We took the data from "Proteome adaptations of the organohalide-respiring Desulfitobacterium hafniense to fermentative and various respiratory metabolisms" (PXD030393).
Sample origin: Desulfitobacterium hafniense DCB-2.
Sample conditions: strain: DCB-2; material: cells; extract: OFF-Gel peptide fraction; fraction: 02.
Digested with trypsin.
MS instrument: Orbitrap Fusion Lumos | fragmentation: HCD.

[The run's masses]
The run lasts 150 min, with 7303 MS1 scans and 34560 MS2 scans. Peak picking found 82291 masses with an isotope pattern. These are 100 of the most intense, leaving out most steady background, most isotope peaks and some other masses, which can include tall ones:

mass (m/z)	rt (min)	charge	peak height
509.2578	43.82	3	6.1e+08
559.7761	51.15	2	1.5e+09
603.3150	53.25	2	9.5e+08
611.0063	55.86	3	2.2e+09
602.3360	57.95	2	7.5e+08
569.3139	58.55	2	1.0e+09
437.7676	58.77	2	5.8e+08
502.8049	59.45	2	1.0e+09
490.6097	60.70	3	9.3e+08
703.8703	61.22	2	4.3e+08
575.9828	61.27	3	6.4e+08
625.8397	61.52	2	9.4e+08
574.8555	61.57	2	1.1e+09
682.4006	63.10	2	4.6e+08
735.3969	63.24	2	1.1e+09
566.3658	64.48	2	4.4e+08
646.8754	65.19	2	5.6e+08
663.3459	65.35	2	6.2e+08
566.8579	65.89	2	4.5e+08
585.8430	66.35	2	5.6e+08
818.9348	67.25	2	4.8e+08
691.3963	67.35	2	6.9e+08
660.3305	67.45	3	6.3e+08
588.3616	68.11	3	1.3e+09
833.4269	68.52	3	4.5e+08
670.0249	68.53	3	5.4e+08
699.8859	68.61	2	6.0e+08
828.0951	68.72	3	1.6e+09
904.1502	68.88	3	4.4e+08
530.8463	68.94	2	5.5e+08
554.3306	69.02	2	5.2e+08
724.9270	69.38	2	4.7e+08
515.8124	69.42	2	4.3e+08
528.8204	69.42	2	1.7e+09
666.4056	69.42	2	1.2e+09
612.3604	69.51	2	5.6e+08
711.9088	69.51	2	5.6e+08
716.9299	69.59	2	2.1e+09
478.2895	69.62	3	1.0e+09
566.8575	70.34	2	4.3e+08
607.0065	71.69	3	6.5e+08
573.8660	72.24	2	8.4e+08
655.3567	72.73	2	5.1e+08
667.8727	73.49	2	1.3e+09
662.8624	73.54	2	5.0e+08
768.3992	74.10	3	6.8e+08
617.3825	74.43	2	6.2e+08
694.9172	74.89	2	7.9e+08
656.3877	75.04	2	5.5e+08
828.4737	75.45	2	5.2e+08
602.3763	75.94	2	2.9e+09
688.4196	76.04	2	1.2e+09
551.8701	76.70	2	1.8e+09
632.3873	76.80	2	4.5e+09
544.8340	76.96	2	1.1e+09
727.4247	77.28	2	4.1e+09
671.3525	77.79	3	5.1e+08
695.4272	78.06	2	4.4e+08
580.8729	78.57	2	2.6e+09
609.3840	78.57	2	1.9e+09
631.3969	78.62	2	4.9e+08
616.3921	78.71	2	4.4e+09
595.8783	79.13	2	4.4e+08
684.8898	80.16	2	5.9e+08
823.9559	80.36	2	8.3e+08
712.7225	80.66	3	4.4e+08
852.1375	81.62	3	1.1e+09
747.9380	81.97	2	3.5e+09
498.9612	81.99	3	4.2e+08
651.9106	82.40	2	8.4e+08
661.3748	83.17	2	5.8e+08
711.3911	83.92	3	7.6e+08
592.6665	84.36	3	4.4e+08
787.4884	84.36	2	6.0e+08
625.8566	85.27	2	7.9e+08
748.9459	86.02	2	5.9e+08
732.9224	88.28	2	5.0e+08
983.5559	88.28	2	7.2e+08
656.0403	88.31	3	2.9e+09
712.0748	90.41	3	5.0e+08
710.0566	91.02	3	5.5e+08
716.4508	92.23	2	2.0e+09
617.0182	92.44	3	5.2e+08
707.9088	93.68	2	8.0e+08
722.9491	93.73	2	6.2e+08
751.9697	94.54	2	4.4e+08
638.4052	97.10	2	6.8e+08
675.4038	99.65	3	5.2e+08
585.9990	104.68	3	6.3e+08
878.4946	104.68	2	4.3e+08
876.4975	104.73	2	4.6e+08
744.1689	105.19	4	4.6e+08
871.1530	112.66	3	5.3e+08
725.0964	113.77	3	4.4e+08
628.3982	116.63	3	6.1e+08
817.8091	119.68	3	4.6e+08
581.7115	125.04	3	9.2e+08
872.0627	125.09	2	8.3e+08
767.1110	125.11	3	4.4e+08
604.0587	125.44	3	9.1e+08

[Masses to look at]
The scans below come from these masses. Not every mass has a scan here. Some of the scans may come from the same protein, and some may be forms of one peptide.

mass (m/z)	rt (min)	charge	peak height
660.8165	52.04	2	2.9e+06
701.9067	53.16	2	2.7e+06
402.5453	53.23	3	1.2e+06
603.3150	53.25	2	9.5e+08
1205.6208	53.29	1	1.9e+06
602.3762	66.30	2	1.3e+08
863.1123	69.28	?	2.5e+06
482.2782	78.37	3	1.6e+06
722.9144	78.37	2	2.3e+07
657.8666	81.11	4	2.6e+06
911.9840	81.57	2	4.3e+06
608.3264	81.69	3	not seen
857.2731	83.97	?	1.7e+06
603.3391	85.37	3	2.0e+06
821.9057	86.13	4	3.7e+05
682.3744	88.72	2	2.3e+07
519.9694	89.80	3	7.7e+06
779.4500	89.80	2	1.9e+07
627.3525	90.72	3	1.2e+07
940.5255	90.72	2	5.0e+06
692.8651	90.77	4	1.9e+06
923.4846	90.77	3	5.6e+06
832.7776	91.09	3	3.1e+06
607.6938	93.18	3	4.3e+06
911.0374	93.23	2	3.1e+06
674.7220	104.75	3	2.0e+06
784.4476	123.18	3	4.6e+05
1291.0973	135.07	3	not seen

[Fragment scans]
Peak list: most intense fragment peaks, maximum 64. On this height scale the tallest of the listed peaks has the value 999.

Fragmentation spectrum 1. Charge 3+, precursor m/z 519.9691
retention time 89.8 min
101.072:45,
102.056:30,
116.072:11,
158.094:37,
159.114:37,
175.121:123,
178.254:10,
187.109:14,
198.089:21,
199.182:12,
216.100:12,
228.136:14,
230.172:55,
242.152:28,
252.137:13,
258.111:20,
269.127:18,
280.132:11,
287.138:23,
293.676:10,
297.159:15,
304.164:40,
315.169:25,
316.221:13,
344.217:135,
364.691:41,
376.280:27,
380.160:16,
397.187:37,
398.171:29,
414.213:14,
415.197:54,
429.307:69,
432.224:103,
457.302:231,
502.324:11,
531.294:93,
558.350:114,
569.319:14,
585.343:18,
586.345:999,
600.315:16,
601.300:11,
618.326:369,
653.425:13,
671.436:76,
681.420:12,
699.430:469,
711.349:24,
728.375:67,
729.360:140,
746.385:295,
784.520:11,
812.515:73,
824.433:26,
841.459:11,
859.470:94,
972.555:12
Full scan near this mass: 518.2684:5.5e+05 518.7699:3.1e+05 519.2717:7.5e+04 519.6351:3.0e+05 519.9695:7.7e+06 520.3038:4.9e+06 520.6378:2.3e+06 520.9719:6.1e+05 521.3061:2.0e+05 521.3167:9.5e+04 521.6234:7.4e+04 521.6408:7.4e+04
Fragment ions: imm Q at 101.072 | imm E at 102.056 | y1-NH3 at 158.094 | int(SV-CO) at 159.114 | y1 at 175.121 | int(SV) at 187.109 | int(QS-H2O) at 198.089 | int(QS) at 216.100 | int(VQ) at 228.136 | tag ion at 230.172 | int(LQ) at 242.152 | int(QE) at 258.111 | y2-NH3 at 287.138 | int(QSV-H2O) at 297.159 | y2 at 304.164 | int(QSV) at 315.169 | a1 at 316.221 | b1 at 344.217 | y6-H2O(2+) at 364.691 | y3-H2O at 414.213 | y3-NH3 at 415.197 | a2 at 429.307 | y3 at 432.224 | b2 at 457.302 | y4 at 531.294 | a3 at 558.350 | b3-NH3 at 569.319 | b3 at 586.345 | y5-H2O at 600.315 | y5-NH3 at 601.300 | y5 at 618.326 | a4 at 671.436 | b4-H2O at 681.420 | b4 at 699.430 | y6-H2O at 728.375 | y6-NH3 at 729.360 | y6 at 746.385 | a5 at 784.520 | b5 at 812.515 | y7-H2O at 841.459 | y7 at 859.470 | y8 at 972.555
Hits:
- (tmt)-NLEILQSVQER 99%

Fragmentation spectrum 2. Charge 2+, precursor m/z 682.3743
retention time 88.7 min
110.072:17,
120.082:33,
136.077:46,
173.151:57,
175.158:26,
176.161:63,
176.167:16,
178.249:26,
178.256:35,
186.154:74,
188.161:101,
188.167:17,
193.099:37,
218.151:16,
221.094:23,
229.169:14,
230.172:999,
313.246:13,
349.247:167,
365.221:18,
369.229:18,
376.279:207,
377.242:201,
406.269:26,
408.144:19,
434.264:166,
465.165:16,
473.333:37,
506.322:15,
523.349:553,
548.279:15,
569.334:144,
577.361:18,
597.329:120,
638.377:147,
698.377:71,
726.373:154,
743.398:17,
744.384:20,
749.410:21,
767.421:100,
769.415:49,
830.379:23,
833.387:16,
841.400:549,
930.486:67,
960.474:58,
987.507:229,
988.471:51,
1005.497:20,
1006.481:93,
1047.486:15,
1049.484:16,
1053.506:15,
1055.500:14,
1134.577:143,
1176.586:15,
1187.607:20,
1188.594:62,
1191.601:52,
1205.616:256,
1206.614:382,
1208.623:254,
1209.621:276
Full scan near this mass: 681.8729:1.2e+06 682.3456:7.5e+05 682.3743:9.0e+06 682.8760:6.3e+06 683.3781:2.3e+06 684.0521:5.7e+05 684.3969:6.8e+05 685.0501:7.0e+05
Fragment ions: imm F at 120.082 | imm Y at 136.077 | int(GY-CO) at 193.099 | int(GY) at 221.094 | tag ion at 230.172 | a1 at 349.247 | y1 at 376.279 | b1 at 377.242 | a2 at 406.269 | int(YED) at 408.144 | b2 at 434.264 | int(GYED) at 465.165 | y2-NH3 at 506.322 | y2 at 523.349 | a3 at 569.334 | b3 at 597.329 | y3 at 638.377 | a4 at 698.377 | b4 at 726.373 | y4-H2O at 749.410 | y4 at 767.421 | b5 at 841.400 | y5 at 930.486 | a6 at 960.474 | y6 at 987.507 | b6 at 988.471
Hits:
- (tmt)-FGYEDFK(tmt) 99%

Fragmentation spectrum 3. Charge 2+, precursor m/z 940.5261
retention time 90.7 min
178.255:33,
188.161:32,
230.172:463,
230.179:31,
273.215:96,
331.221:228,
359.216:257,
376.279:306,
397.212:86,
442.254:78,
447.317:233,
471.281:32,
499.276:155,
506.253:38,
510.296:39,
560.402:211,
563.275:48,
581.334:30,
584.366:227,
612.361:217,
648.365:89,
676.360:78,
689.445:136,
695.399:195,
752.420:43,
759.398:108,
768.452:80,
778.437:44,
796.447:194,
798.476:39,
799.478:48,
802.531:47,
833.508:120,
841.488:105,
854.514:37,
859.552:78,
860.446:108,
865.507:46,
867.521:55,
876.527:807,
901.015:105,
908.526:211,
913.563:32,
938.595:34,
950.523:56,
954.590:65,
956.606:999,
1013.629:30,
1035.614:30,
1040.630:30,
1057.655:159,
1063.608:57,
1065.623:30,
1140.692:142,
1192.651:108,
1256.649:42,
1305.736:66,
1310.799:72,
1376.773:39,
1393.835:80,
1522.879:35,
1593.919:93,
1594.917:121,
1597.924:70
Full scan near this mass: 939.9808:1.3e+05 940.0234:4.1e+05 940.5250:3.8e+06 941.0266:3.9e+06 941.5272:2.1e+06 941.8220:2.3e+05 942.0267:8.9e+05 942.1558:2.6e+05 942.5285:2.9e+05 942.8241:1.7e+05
Fragment ions: tag ion at 230.172 | a1 at 331.221 | b1 at 359.216 | y1 at 376.279 | int(PGLE) at 397.212 | b2-CH4SO at 442.254 | y2 at 447.317 | b3-CH4SO at 499.276 | b2 at 506.253 | int(PGLEL) at 510.296 | y3 at 560.402 | b3 at 563.275 | int(PGLELA) at 581.334 | b4-CH4SO at 612.361 | a4 at 648.365 | b4 at 676.360 | y4 at 689.445 | y12-H2O(2+) at 752.420 | b5-CH4SO at 759.398 | y5 at 802.531 | y6 at 859.552 | b6-CH4SO at 860.446 | p-CH4SO(2+) at 908.526 | y7-H2O at 938.595 | y7 at 956.606 | y8-NH3 at 1040.630 | y8 at 1057.655 | y9-CH4SO at 1140.692 | b10-CH4SO at 1256.649 | y11-CH4SO at 1310.799
Hits:
- (tmt)-EM(ox)GLM(ox)TPGLELAK(tmt) 99%

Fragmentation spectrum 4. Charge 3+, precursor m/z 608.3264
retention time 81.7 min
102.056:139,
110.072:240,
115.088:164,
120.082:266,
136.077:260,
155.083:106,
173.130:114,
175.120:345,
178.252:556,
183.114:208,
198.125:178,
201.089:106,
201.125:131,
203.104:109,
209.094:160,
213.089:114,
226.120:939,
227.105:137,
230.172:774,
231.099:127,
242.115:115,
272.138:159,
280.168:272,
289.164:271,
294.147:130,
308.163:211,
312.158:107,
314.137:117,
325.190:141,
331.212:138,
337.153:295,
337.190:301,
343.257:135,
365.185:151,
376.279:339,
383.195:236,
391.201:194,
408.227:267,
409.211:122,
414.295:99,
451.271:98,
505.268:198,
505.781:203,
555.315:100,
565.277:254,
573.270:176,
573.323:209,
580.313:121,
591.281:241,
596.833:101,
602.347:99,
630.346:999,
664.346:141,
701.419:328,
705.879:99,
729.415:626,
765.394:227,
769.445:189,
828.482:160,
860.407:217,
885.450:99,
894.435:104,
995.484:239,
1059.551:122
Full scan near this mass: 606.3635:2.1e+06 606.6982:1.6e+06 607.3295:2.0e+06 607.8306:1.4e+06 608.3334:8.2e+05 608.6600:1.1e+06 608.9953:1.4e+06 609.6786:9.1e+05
Fragment ions: imm E at 102.056 | imm F at 120.082 | y1 at 175.120 | tag ion at 230.172 | y2-NH3 at 272.138 | y2 at 289.164 | b4-H2O at 555.315 | y4 at 565.277 | b4 at 573.323 | a5 at 602.347 | b5 at 630.346 | y5 at 664.346 | a6 at 701.419 | b6 at 729.415 | y6 at 765.394 | b7 at 828.482 | y7 at 894.435 | y8 at 995.484
Hits:
- (tmt)-ANGTGVVTETVFENR 99%

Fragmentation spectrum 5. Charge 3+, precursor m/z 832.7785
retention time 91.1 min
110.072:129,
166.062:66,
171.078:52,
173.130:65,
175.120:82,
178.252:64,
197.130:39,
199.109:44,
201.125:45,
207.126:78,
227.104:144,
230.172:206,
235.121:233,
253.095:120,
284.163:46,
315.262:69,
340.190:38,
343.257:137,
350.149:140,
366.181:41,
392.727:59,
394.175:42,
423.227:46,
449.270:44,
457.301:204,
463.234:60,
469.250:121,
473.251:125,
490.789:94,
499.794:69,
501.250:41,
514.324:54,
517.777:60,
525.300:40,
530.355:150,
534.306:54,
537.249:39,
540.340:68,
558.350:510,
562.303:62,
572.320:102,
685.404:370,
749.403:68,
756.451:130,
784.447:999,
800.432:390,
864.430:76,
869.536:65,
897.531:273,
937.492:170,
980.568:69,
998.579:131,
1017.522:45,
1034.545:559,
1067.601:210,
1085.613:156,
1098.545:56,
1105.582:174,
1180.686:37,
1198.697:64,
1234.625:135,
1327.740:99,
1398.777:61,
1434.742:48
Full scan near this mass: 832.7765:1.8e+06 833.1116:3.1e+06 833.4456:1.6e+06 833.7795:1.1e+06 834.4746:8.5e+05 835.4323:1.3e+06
Fragment ions: imm H at 110.072 | int(SL-CO) at 173.130 | y1 at 175.120 | int(TP) at 199.109 | int(SL) at 201.125 | int(PH-CO) at 207.126 | int(PE) at 227.104 | tag ion at 230.172 | int(PH) at 235.121 | int(HD) at 253.095 | a1 at 315.262 | int(PEI) at 340.190 | b1 at 343.257 | int(PHD) at 350.149 | int(HDL) at 366.181 | b2 at 457.301 | int(PHDL) at 463.234 | y8-CH4SO(2+) at 469.250 | y4-CH4SO at 473.251 | y8(2+) at 501.250 | a3 at 530.355 | y4 at 537.249 | b3-H2O at 540.340 | b3 at 558.350 | int(PHDLV) at 562.303 | y5-CH4SO at 572.320 | y6-CH4SO at 685.404 | y6 at 749.403 | a5 at 756.451 | b5 at 784.447 | y7-CH4SO at 800.432 | y7 at 864.430 | a6 at 869.536 | b6 at 897.531 | y8-CH4SO at 937.492 | b7-H2O at 980.568 | b7 at 998.579 | y9-CH4SO at 1034.545 | b8-H2O at 1067.601 | b8 at 1085.613 | y9 at 1098.545 | y10-CH4SO at 1105.582 | b9-H2O at 1180.686 | b9 at 1198.697 | y11-CH4SO at 1234.625 | b10 at 1327.740 | b11 at 1398.777 | y13-CH4SO at 1434.742
Hits:
- (tmt)-INTPEITSLEAPHDLVSQM(ox)R 99%

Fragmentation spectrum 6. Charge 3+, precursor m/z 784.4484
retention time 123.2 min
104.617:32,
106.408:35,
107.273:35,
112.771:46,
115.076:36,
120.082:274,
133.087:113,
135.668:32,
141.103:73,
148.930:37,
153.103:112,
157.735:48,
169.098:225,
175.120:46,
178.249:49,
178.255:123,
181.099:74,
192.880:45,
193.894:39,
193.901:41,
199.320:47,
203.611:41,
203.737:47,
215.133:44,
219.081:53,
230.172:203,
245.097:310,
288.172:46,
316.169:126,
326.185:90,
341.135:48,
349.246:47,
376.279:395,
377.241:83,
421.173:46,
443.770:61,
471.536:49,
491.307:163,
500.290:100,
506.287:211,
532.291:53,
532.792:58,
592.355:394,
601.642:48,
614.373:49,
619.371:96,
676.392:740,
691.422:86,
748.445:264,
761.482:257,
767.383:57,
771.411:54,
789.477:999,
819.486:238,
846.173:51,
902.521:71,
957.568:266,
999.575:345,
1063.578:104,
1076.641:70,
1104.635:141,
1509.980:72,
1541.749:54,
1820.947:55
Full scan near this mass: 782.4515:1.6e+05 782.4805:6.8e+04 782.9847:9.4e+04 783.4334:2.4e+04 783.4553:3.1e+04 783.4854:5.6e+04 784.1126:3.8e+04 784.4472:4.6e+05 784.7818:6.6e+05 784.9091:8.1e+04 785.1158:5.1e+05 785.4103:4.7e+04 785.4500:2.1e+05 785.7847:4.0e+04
Fragment ions: imm F at 120.082 | int(PA-CO) at 141.103 | int(PA) at 169.098 | int(M(ox)A) at 219.081 | tag ion at 230.172 | int(PM(ox)) at 245.097 | int(PAF) at 316.169 | a1 at 349.246 | y1 at 376.279 | b1 at 377.241 | y2 at 491.307 | y8-CH4SO(2+) at 500.290 | b2 at 506.287 | y8(2+) at 532.291 | y8(2+) 13C at 532.792 | y3 at 592.355 | b3 at 619.371 | b4 at 676.392 | y4 at 691.422 | y5 at 748.445 | a5 at 761.482 | b5 at 789.477 | y6 at 819.486 | y7-CH4SO at 902.521 | b7 at 957.568 | y8-CH4SO at 999.575 | y8 at 1063.578 | a8 at 1076.641 | b8 at 1104.635
Hits:
- (tmt)-FELGIPAFLAPM(ox)AGVTDK(tmt) 99%

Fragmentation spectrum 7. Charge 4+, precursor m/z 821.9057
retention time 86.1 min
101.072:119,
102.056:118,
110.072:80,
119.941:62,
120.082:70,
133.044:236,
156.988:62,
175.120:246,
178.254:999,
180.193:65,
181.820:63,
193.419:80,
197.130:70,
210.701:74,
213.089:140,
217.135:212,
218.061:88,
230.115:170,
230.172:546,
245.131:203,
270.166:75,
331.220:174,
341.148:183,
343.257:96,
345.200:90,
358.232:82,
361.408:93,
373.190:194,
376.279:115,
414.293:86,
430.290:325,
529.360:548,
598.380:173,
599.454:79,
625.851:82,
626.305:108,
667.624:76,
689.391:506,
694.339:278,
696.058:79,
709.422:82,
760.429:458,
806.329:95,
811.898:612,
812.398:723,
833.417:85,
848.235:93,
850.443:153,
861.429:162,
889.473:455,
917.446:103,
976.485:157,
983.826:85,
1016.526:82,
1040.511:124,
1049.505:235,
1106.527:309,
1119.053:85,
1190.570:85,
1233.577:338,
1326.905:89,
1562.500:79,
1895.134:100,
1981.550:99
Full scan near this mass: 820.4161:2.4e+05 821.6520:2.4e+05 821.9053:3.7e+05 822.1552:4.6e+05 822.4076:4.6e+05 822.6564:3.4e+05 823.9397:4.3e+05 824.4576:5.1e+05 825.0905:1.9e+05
Fragment ions: imm Q at 101.072 | imm E at 102.056 | imm F at 120.082 | imm C(cam) at 133.044 | y1 at 175.120 | int(VP) at 197.130 | int(PF-CO) at 217.135 | int(C(cam)G) at 218.061 | int(TQ) at 230.115 | tag ion at 230.172 | int(PF) at 245.131 | b1 at 331.220 | int(PFQ) at 373.190 | b2 at 430.290 | b3 at 529.360 | b4 at 689.391 | y5 at 694.339 | b5 at 760.429 | y13(2+) at 811.898 | y13(2+) 13C at 812.398 | y6-NH3 at 833.417 | y6 at 850.443 | y14(2+) at 861.429 | b6 at 889.473 | y17(2+) at 1040.511 | b7 at 1049.505 | b8 at 1106.527 | y10-NH3 at 1233.577
Hits:
- (tmt)-TVVC(cam)AEC(cam)GVETQVPFQPTSDRPVYC(cam)R 99%

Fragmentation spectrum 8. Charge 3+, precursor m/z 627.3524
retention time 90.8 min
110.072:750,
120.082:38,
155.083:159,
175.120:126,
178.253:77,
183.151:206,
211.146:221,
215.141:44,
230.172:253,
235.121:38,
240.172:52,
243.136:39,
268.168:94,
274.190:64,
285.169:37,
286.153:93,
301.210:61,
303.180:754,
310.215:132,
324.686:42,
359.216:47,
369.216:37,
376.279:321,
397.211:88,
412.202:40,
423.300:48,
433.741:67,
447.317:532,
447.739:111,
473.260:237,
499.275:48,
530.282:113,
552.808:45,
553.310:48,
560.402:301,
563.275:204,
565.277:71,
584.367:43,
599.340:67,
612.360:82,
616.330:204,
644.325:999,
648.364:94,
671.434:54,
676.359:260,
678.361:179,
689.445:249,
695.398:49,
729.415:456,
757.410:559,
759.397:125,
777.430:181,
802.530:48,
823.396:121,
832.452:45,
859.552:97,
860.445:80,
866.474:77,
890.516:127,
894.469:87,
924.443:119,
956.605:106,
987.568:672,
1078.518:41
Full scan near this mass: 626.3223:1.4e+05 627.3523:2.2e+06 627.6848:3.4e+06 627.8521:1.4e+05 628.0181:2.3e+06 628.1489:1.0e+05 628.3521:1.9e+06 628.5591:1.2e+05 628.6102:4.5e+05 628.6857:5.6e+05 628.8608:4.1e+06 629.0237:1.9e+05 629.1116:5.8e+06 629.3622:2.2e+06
The same neutral mass as scan 3, at another charge and at about the same time. Recurring here: scan 3's b4, y1, y2, y3, y4, y5, y6 and y7.
Fragment ions: tag ion at 230.172 | int(PGL) at 268.168 | b1 at 359.216 | int(TPGL) at 369.216 | y1 at 376.279 | int(PGLE) at 397.211 | y2 at 447.317 | b3-CH4SO at 499.275 | y3 at 560.402 | b3 at 563.275 | b4-CH4SO at 612.360 | a4 at 648.364 | y4-H2O at 671.434 | b4 at 676.359 | y4 at 689.445 | b5-CH4SO at 759.397 | y5 at 802.530 | b5 at 823.396 | y6 at 859.552 | b6-CH4SO at 860.445 | b6 at 924.443 | y7 at 956.605 | b8 at 1078.518
Hits:
- (tmt)-EM(ox)GLM(ox)TPGLELAK(tmt) 99%

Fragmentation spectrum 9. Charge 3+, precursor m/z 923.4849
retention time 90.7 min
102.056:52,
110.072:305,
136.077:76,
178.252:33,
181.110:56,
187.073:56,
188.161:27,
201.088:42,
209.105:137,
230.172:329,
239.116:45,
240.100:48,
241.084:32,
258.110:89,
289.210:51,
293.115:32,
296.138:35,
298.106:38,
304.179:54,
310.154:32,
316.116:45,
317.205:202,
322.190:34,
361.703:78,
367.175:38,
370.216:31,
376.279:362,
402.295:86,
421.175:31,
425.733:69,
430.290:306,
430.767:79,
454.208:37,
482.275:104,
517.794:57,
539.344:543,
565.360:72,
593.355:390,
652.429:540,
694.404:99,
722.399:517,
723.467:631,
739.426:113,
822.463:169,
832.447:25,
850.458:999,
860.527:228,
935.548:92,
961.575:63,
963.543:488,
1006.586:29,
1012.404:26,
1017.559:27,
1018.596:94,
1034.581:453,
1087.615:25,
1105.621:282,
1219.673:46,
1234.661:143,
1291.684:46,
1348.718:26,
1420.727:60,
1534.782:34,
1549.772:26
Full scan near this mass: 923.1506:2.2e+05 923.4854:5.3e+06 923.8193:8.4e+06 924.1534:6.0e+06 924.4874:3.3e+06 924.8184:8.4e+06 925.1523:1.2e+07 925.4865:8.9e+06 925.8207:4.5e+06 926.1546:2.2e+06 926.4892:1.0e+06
Fragment ions: imm E at 102.056 | imm H at 110.072 | imm Y at 136.077 | int(HA-CO) at 181.110 | int(EG) at 187.073 | int(AE) at 201.088 | int(HA) at 209.105 | tag ion at 230.172 | int(TH) at 239.116 | int(EQ-H2O) at 240.100 | int(EQ) at 258.110 | a1 at 289.210 | int(YE) at 293.115 | int(GTH) at 296.138 | int(EGE-H2O) at 298.106 | int(THA) at 310.154 | int(EGE) at 316.116 | b1 at 317.205 | int(HAL) at 322.190 | int(GTHA) at 367.175 | y1 at 376.279 | a2 at 402.295 | int(YEQ) at 421.175 | b2 at 430.290 | y5(2+) at 430.767 | y2 at 539.344 | a3 at 565.360 | b3 at 593.355 | y3 at 652.429 | a4 at 694.404 | b4 at 722.399 | y4 at 723.467 | a5 at 822.463 | b5-H2O at 832.447 | b5 at 850.458 | y5 at 860.527 | a6 at 935.548 | y6 at 961.575 | b6 at 963.543 | a7 at 1006.586 | b7-NH3 at 1017.559 | y7 at 1018.596 | b7 at 1034.581 | b8-H2O at 1087.615 | b8 at 1105.621 | y9 at 1219.673 | b9 at 1234.661 | b10 at 1291.684 | y10 at 1348.718 | b11 at 1420.727 | y12 at 1534.782 | b12 at 1549.772
Hits:
- (tmt)-SLYEQLAAEGEENSGTHALYK(tmt) 99%

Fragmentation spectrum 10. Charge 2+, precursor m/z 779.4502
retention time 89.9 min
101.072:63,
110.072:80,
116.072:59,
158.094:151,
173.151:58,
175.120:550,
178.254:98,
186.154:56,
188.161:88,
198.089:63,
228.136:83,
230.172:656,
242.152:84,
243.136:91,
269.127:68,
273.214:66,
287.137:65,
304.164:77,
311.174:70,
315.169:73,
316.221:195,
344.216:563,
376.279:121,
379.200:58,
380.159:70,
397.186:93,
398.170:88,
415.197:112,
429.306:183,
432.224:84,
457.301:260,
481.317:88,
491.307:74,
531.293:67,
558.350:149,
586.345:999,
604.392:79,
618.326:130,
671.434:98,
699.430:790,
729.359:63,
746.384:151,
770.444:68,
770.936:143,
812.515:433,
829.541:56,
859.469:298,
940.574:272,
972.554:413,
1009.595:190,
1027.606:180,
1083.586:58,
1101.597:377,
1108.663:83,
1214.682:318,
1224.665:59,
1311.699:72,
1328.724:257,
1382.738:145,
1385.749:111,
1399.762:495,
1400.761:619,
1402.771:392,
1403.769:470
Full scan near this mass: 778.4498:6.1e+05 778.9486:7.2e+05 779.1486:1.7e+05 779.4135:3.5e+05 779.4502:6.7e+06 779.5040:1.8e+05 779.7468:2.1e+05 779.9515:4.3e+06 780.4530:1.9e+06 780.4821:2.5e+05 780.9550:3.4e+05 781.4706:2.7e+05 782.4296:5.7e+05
The same neutral mass as scan 1, at another charge and at about the same time. Shared peaks include that scan's y1, y2, y3, y4, y5, y6, y7 and y8.
Fragment ions: imm Q at 101.072 | y1-NH3 at 158.094 | y1 at 175.120 | int(VQ) at 228.136 | tag ion at 230.172 | int(LQ) at 242.152 | int(LE) at 243.136 | y2-NH3 at 287.137 | y2 at 304.164 | int(QSV) at 315.169 | a1 at 316.221 | b1 at 344.216 | y3-NH3 at 415.197 | a2 at 429.306 | y3 at 432.224 | b2 at 457.301 | y4 at 531.293 | a3 at 558.350 | b3 at 586.345 | y5 at 618.326 | a4 at 671.434 | b4 at 699.430 | y6-NH3 at 729.359 | y6 at 746.384 | p-H2O(2+) at 770.444 | p-NH3(2+) at 770.936 | b5 at 812.515 | y7 at 859.469 | b6 at 940.574 | y8 at 972.554 | b7-H2O at 1009.595 | b7 at 1027.606 | y9-H2O at 1083.586 | y9 at 1101.597 | b8-H2O at 1108.663 | y10 at 1214.682
Hits:
- (tmt)-NLEILQSVQER 99%

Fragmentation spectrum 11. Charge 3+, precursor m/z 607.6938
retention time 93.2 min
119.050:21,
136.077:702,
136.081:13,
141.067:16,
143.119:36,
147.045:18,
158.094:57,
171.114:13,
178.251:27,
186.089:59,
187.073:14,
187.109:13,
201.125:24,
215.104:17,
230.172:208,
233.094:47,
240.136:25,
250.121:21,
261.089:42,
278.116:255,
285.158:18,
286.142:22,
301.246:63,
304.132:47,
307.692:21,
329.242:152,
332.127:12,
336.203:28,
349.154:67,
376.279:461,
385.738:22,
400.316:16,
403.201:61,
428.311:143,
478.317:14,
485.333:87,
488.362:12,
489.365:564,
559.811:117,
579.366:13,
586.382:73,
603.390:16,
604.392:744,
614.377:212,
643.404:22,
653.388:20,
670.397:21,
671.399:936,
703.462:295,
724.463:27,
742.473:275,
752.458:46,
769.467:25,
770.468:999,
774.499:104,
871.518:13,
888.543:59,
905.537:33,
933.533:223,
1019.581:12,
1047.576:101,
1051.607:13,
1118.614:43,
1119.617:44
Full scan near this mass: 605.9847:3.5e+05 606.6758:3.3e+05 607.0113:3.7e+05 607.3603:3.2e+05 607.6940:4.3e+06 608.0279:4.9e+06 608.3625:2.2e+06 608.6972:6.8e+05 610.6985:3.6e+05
Fragment ions: imm Y at 136.077 | int(AV-CO) at 143.119 | int(NA-CO) at 158.094 | int(AV) at 171.114 | int(NA) at 186.089 | int(GE) at 187.073 | int(VD-CO) at 187.109 | int(VD) at 215.104 | tag ion at 230.172 | int(YN-CO) at 250.121 | int(YN) at 278.116 | int(NAV) at 285.158 | int(VGE) at 286.142 | a1 at 301.246 | b1 at 329.242 | int(YNA) at 349.154 | y1 at 376.279 | a2 at 400.316 | b2 at 428.311 | b3 at 485.333 | y2 at 489.365 | y3-H2O at 586.382 | y3 at 604.392 | b4 at 614.377 | a5 at 643.404 | b5-H2O at 653.388 | b5 at 671.399 | y4 at 703.462 | a6 at 742.473 | b6-H2O at 752.458 | b6 at 770.468 | y5 at 774.499 | y6-NH3 at 871.518 | y6 at 888.543 | a7 at 905.537 | b7 at 933.533 | a8 at 1019.581 | b8 at 1047.576 | y7 at 1051.607 | b9 at 1118.614 | b9 13C at 1119.617
Hits:
- (tmt)-VVGEGVYNAVDIK(tmt) 99%

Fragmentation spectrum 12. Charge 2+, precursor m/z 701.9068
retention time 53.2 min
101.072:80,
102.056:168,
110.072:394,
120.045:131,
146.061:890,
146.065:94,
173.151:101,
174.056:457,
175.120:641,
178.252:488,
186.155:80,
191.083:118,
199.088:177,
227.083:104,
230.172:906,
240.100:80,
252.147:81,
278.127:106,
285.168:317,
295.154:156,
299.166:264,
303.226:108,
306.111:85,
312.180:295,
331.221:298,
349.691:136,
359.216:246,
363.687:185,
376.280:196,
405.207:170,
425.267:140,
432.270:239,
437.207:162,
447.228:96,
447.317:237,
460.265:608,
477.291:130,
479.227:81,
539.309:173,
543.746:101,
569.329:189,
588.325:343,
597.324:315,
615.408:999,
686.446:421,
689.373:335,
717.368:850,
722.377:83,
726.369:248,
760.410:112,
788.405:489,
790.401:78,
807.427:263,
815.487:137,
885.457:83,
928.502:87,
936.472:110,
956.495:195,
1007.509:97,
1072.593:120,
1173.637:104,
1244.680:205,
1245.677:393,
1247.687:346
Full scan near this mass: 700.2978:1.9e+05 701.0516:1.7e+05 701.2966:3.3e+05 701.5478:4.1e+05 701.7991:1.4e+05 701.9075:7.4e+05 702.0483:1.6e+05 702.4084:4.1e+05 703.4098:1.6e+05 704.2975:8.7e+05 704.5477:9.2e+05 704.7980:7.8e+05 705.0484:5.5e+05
Fragment ions: imm Q at 101.072 | imm E at 102.056 | tag ion at 230.172 | a1 at 303.226 | b1 at 331.221 | y1 at 376.280 | a2 at 432.270 | y2 at 447.317 | b2 at 460.265 | b3 at 588.325 | y4 at 615.408 | y5 at 686.446 | a4 at 689.373 | b4 at 717.368 | a5 at 760.410 | b5 at 788.405 | y6 at 815.487 | b6 at 885.457 | a7 at 928.502 | b7 at 956.495 | y8 at 1072.593
Hits:
- (tmt)-TEQQ(deam)APAAK(tmt) 99%

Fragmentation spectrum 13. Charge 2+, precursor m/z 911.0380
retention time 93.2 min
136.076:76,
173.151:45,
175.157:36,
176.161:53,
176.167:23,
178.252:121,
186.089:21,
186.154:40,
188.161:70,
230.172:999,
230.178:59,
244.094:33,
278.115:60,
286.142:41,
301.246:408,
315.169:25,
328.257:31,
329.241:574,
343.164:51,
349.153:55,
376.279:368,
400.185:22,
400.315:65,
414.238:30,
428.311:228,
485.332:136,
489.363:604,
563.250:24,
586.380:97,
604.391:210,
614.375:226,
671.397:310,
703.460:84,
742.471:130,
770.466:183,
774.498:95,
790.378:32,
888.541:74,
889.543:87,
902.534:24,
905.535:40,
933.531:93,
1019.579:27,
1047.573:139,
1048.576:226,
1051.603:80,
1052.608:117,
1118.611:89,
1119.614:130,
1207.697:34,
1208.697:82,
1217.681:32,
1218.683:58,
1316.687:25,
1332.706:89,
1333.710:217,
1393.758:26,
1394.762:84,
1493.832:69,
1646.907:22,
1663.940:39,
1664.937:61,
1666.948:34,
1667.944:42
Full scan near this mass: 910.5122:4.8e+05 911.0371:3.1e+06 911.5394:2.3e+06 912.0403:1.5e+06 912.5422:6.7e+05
The same neutral mass as scan 11, in a different charge state and at about the same time. The peaks in common include that scan's b9, y1, y2, y3, y4, y5, y6 and y7.
Fragment ions: imm Y at 136.076 | int(NA) at 186.089 | tag ion at 230.172 | int(GEG) at 244.094 | int(YN) at 278.115 | int(VGE) at 286.142 | a1 at 301.246 | b1 at 329.241 | int(VGEG) at 343.164 | int(YNA) at 349.153 | y1 at 376.279 | int(NAVD) at 400.185 | a2 at 400.315 | b2 at 428.311 | b3 at 485.332 | y2 at 489.363 | y3-H2O at 586.380 | y3 at 604.391 | b4 at 614.375 | b5 at 671.397 | y4 at 703.460 | a6 at 742.471 | b6 at 770.466 | y5 at 774.498 | y6 at 888.541 | a7 at 905.535 | b7 at 933.531 | a8 at 1019.579 | b8 at 1047.573 | y7 at 1051.603 | b9 at 1118.611 | y9 at 1207.697 | b10 at 1217.681 | b11 at 1332.706 | y11 at 1393.758
Hits:
- (tmt)-VVGEGVYNAVDIK(tmt) 99%

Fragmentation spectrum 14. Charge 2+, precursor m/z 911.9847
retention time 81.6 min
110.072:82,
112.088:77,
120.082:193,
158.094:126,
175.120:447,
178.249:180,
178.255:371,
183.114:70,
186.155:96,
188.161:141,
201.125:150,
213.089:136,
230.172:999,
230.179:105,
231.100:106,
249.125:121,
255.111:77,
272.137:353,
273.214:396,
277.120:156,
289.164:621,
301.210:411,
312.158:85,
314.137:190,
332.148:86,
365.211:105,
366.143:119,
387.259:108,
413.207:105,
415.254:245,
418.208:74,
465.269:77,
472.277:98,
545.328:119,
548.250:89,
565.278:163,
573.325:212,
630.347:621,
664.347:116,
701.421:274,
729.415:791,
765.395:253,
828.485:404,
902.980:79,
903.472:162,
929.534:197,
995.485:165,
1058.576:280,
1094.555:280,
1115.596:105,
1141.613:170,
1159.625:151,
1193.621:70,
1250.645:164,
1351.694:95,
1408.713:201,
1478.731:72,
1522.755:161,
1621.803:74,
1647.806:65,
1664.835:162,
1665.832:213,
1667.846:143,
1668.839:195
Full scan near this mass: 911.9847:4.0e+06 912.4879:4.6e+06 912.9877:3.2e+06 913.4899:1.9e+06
The same neutral mass as scan 4, in a different charge state and at about the same time. Shared peaks include scan 4's b6, b7, y1, y2, y4, y5, y6 and y8.
Fragment ions: imm R-NH3 at 112.088 | imm F at 120.082 | y1-NH3 at 158.094 | y1 at 175.120 | int(VT-H2O) at 183.114 | int(VT) at 201.125 | int(TE-H2O) at 213.089 | tag ion at 230.172 | int(TE) at 231.100 | int(FE-CO) at 249.125 | y2-NH3 at 272.137 | a1 at 273.214 | int(FE) at 277.120 | y2 at 289.164 | b1 at 301.210 | int(TET-H2O) at 314.137 | int(TET) at 332.148 | a2 at 387.259 | b2 at 415.254 | y3 at 418.208 | b3 at 472.277 | a4 at 545.328 | y4-NH3 at 548.250 | y4 at 565.278 | b4 at 573.325 | b5 at 630.347 | y5 at 664.347 | a6 at 701.421 | b6 at 729.415 | y6 at 765.395 | b7 at 828.485 | p-H2O(2+) at 902.980 | p-NH3(2+) at 903.472 | b8 at 929.534 | y8 at 995.485 | b9 at 1058.576 | y9 at 1094.555 | b10-H2O at 1141.613 | b10 at 1159.625 | y10 at 1193.621 | y11 at 1250.645 | y12 at 1351.694 | y13 at 1408.713 | y14 at 1522.755
Hits:
- (tmt)-ANGTGVVTETVFENR 99%

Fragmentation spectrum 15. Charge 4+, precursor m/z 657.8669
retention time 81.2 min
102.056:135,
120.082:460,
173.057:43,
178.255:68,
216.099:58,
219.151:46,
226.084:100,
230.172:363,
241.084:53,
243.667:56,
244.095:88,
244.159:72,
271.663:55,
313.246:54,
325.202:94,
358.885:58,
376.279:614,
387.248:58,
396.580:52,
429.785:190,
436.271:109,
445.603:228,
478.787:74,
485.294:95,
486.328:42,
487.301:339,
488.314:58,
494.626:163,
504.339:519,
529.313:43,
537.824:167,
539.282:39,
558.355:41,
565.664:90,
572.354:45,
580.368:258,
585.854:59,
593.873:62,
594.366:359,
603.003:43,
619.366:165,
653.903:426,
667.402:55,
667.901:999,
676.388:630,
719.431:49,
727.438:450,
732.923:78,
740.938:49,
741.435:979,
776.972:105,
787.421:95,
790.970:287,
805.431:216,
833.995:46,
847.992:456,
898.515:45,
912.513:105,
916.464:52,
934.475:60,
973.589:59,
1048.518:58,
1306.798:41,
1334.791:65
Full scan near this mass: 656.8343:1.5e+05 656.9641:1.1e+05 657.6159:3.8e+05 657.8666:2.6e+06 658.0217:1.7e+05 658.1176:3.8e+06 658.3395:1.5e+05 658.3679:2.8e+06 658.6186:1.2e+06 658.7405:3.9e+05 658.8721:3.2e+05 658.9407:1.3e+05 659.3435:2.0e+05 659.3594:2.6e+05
Fragment ions: imm E at 102.056 | imm F at 120.082 | int(GD) at 173.057 | int(NE-CO) at 216.099 | int(NE-H2O) at 226.084 | tag ion at 230.172 | int(NE) at 244.095 | y2-NH3(2+) at 244.159 | b4(3+) at 325.202 | b5(3+) at 358.885 | y1 at 376.279 | b6(3+) at 396.580 | b3(2+) at 429.785 | b7(3+) at 445.603 | b4-NH3(2+) at 478.787 | y2-H2O at 486.328 | b4(2+) at 487.301 | b8(3+) at 494.626 | y2 at 504.339 | b5-NH3(2+) at 529.313 | b5(2+) at 537.824 | b10(3+) at 565.664 | b6-NH3(2+) at 585.854 | b6(2+) at 594.366 | y3 at 619.366 | b7(2+) at 667.901 | y4 at 676.388 | b8-NH3(2+) at 732.923 | b8(2+) at 741.435 | y5-H2O at 787.421 | b9(2+) at 790.970 | y5 at 805.431 | b10(2+) at 847.992 | b11(2+) at 912.513 | y6-H2O at 916.464 | y6 at 934.475 | b4 at 973.589 | y7 at 1048.518 | a7 at 1306.798 | b7 at 1334.791
Hits:
- (tmt)-RK(tmt)DDTIFFVNEEGDQK(tmt) 99%

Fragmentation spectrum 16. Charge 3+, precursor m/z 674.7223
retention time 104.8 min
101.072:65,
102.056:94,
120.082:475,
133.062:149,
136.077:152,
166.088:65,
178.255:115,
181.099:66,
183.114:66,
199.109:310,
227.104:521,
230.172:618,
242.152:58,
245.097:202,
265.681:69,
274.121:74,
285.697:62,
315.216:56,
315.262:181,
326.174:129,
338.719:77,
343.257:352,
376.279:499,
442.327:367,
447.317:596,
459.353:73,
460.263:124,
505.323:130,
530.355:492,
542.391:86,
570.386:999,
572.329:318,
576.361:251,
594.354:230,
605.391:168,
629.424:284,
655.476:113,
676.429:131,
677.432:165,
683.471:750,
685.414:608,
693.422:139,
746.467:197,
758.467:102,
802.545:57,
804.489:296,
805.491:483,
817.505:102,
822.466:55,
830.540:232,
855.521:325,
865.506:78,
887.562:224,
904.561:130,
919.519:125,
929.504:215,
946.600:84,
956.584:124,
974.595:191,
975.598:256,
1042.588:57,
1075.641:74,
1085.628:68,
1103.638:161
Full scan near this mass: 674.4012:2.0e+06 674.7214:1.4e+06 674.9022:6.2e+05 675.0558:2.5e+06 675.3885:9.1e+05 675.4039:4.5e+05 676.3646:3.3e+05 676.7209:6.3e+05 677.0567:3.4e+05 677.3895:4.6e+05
Fragment ions: imm Q at 101.072 | imm E at 102.056 | imm F at 120.082 | int(EP-CO) at 199.109 | int(EP) at 227.104 | tag ion at 230.172 | int(QL) at 242.152 | a1 at 315.262 | int(PEV) at 326.174 | b1 at 343.257 | y1 at 376.279 | b2 at 442.327 | y2 at 447.317 | y6(2+) at 460.263 | y3-CH4SO at 530.355 | a3 at 542.391 | b3 at 570.386 | y3 at 594.354 | y4-CH4SO at 629.424 | a4 at 655.476 | b4 at 683.471 | y4 at 693.422 | y5-CH4SO at 758.467 | a5 at 802.545 | y5 at 822.466 | b5 at 830.540 | y6-CH4SO at 855.521 | b6 at 887.562 | y6 at 919.519 | a7 at 946.600 | b7-H2O at 956.584 | b7 at 974.595 | a8 at 1075.641 | b8-H2O at 1085.628 | b8 at 1103.638
Hits:
- (tmt)-IVQLFGSEPEVM(ox)AK(tmt) 99%

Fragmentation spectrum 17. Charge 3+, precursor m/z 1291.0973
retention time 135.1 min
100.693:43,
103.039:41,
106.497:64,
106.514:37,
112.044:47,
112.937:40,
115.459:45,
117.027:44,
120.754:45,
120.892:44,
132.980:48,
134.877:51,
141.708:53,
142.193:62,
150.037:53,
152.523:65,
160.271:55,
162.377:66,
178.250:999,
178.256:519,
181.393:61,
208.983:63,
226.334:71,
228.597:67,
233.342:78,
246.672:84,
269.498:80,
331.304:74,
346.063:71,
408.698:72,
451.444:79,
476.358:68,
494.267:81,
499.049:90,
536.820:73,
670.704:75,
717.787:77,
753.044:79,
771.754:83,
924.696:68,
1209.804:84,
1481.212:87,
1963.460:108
Fragment ions: no ion series assigned
Hits: none found

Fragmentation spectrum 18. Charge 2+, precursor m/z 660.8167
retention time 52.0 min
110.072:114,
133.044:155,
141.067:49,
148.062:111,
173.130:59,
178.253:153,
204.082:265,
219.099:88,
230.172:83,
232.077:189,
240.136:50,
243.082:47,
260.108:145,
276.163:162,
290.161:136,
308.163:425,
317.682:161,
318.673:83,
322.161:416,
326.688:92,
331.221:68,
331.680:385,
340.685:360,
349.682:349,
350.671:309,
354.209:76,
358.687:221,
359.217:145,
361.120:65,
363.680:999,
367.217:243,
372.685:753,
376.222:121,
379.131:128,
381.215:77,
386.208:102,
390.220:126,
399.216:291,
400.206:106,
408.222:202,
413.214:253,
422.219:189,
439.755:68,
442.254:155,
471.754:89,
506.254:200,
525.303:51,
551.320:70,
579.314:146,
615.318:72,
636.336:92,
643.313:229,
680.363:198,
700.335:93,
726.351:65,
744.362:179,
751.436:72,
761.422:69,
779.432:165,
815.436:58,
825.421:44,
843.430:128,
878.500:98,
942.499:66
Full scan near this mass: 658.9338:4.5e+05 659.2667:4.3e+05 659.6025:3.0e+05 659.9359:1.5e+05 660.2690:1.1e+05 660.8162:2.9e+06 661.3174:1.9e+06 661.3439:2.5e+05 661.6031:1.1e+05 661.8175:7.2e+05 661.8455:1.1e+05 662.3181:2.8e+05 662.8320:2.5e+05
Fragment ions: imm H at 110.072 | imm C(cam) at 133.044 | y1 at 148.062 | y2 at 219.099 | tag ion at 230.172 | a1 at 331.221 | b1 at 359.217 | y3-H2O at 361.120 | b4-H2O(2+) at 363.680 | b4(2+) at 372.685 | y3 at 379.131 | b5-H2O(2+) at 413.214 | b5(2+) at 422.219 | b2-CH4SO at 442.254 | b6(2+) at 471.754 | b2 at 506.254 | b3-CH4SO at 579.314 | a3 at 615.318 | b3 at 643.313 | b4-CH4SO at 680.363 | b4-H2O at 726.351 | b4 at 744.362 | b5-CH4SO at 779.432 | a5 at 815.436 | b5-H2O at 825.421 | b5 at 843.430 | b6-CH4SO at 878.500 | b6 at 942.499
Hits:
- (tmt)-EM(ox)HTVVC(cam)AE 99%

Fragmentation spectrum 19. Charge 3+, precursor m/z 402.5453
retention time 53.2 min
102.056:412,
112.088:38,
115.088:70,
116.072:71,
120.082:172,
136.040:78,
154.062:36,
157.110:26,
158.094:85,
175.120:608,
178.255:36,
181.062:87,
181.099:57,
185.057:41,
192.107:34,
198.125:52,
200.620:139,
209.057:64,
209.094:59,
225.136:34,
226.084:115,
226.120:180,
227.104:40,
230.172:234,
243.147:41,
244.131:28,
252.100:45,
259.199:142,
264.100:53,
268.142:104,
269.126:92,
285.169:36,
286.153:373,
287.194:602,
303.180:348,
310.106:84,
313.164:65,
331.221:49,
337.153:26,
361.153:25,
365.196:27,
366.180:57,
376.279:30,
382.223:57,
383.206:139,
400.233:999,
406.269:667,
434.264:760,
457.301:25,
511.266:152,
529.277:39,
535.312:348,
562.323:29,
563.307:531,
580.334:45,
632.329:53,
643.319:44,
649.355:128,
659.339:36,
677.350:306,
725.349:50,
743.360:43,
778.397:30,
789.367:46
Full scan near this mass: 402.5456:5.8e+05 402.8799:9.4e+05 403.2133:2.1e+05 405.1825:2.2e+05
Fragment ions: imm E at 102.056 | imm R-NH3 at 112.088 | imm F at 120.082 | y1-H2O at 157.110 | y1-NH3 at 158.094 | y1 at 175.120 | y3-NH3(2+) at 192.107 | int(PQ-CO) at 198.125 | y3(2+) at 200.620 | int(EP-H2O) at 209.094 | int(PQ) at 226.120 | int(EP) at 227.104 | tag ion at 230.172 | a1 at 259.199 | y2-H2O at 285.169 | y2-NH3 at 286.153 | b1 at 287.194 | y2 at 303.180 | y3-H2O at 382.223 | y3-NH3 at 383.206 | y3 at 400.233 | a2 at 406.269 | b2 at 434.264 | y4-H2O at 511.266 | y4 at 529.277 | a3 at 535.312 | b3 at 563.307 | y5 at 643.319 | a4 at 649.355 | b4-H2O at 659.339 | b4 at 677.350 | b5-NH3 at 789.367
Hits:
- (tmt)-GFENEPQR 99%

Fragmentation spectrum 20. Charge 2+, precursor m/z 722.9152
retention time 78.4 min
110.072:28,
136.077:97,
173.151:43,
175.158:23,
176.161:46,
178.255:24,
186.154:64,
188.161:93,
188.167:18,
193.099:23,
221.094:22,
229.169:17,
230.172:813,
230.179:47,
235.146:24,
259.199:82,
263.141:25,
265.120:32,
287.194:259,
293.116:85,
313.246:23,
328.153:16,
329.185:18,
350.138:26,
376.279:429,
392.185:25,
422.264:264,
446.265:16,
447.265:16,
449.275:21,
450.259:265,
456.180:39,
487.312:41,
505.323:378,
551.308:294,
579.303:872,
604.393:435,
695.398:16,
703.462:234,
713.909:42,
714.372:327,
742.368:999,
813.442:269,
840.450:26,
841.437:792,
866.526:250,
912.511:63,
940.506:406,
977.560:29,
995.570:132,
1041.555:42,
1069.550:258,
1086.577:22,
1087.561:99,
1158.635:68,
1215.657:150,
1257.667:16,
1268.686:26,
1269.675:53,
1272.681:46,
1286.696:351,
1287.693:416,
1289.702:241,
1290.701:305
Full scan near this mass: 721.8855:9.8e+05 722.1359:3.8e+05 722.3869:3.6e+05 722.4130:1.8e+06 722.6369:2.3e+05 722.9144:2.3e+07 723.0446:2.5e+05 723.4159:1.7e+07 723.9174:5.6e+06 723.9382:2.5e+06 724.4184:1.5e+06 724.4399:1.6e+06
Fragment ions: imm Y at 136.077 | tag ion at 230.172 | int(YV-CO) at 235.146 | a1 at 259.199 | int(YV) at 263.141 | int(YE-CO) at 265.120 | b1 at 287.194 | int(YE) at 293.116 | y1 at 376.279 | int(EYV) at 392.185 | a2 at 422.264 | b2 at 450.259 | int(YEY) at 456.180 | y2-H2O at 487.312 | y2 at 505.323 | a3 at 551.308 | b3 at 579.303 | y3 at 604.393 | y4 at 703.462 | p-H2O(2+) at 713.909 | a4 at 714.372 | b4 at 742.368 | a5 at 813.442 | b5 at 841.437 | y5 at 866.526 | a6 at 912.511 | b6 at 940.506 | y6-H2O at 977.560 | y6 at 995.570 | a7 at 1041.555 | b7 at 1069.550 | y7 at 1158.635
Hits:
- (tmt)-GYEYVVEK(tmt) 99%

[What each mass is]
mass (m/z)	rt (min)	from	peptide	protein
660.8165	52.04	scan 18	(tmt)-EM(ox)HTVVC(cam)AE	Uncharacterized protein (B8FYZ6)
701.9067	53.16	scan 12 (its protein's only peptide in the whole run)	(tmt)-TEQQ(deam)APAAK(tmt)	Uncharacterized protein (B8G0P5) (rests on one peptide)
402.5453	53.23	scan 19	(tmt)-GFENEPQR	Uncharacterized protein (B8FYZ6)
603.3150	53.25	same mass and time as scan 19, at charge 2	(tmt)-GFENEPQR	Uncharacterized protein (B8FYZ6)
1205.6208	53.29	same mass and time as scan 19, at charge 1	(tmt)-GFENEPQR	Uncharacterized protein (B8FYZ6)
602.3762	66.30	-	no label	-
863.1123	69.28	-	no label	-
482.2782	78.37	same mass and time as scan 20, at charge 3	(tmt)-GYEYVVEK(tmt)	murA
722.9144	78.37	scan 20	(tmt)-GYEYVVEK(tmt)	murA
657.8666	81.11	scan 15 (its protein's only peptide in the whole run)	(tmt)-RK(tmt)DDTIFFVNEEGDQK(tmt)	cas1 (rests on one peptide)
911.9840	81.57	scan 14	(tmt)-ANGTGVVTETVFENR	murA
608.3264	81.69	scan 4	(tmt)-ANGTGVVTETVFENR	murA
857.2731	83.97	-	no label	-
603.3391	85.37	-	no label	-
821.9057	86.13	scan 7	(tmt)-TVVC(cam)AEC(cam)GVETQVPFQPTSDRPVYC(cam)R	Uncharacterized protein (B8FYZ6)
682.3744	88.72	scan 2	(tmt)-FGYEDFK(tmt)	Carboxynorspermidine decarboxylase (B8FP81)
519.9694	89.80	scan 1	(tmt)-NLEILQSVQER	Carboxynorspermidine decarboxylase (B8FP81)
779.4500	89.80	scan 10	(tmt)-NLEILQSVQER	Carboxynorspermidine decarboxylase (B8FP81)
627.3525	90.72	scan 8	(tmt)-EM(ox)GLM(ox)TPGLELAK(tmt)	6-phosphogluconate dehydrogenase NAD-binding (B8G256)
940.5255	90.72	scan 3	(tmt)-EM(ox)GLM(ox)TPGLELAK(tmt)	6-phosphogluconate dehydrogenase NAD-binding (B8G256)
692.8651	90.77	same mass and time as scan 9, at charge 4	(tmt)-SLYEQLAAEGEENSGTHALYK(tmt)	6-phosphogluconate dehydrogenase NAD-binding (B8G256)
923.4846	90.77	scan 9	(tmt)-SLYEQLAAEGEENSGTHALYK(tmt)	6-phosphogluconate dehydrogenase NAD-binding (B8G256)
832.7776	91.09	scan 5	(tmt)-INTPEITSLEAPHDLVSQM(ox)R	murA
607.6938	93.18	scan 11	(tmt)-VVGEGVYNAVDIK(tmt)	murA
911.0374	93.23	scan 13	(tmt)-VVGEGVYNAVDIK(tmt)	murA
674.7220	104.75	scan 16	(tmt)-IVQLFGSEPEVM(ox)AK(tmt)	tRNA-dihydrouridine synthase (B8FZE6)
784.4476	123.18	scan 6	(tmt)-FELGIPAFLAPM(ox)AGVTDK(tmt)	tRNA-dihydrouridine synthase (B8FZE6)
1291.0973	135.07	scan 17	no label	-

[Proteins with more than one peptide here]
- Scans 1, 2 and 10: 2 peptides of Carboxynorspermidine decarboxylase (Dhaf_1556, B8FP81). These scans cover residues 21-31 and 366-372 of its 376 residues.
- Scans 3, 8 and 9: 2 peptides of 6-phosphogluconate dehydrogenase NAD-binding (Dhaf_1318, B8G256). These scans cover residues 254-287 of its 291 residues.
- Scans 4, 5, 11, 13, 14 and 20: 4 peptides of UDP-N-acetylglucosamine 1-carboxyvinyltransferase (murA, B8FZ31). These scans cover residues 73-92, 282-294, 316-330 and 397-404 of its 416 residues.
- Scans 6 and 16: 2 peptides of tRNA-dihydrouridine synthase (Dhaf_0161, B8FZE6). These scans cover residues 6-23 and 68-81 of its 321 residues.
- Scans 7, 18 and 19: 3 peptides of Uncharacterized protein (Dhaf_4753, B8FYZ6). These scans cover residues 31-38 and 59-87 of its 97 residues.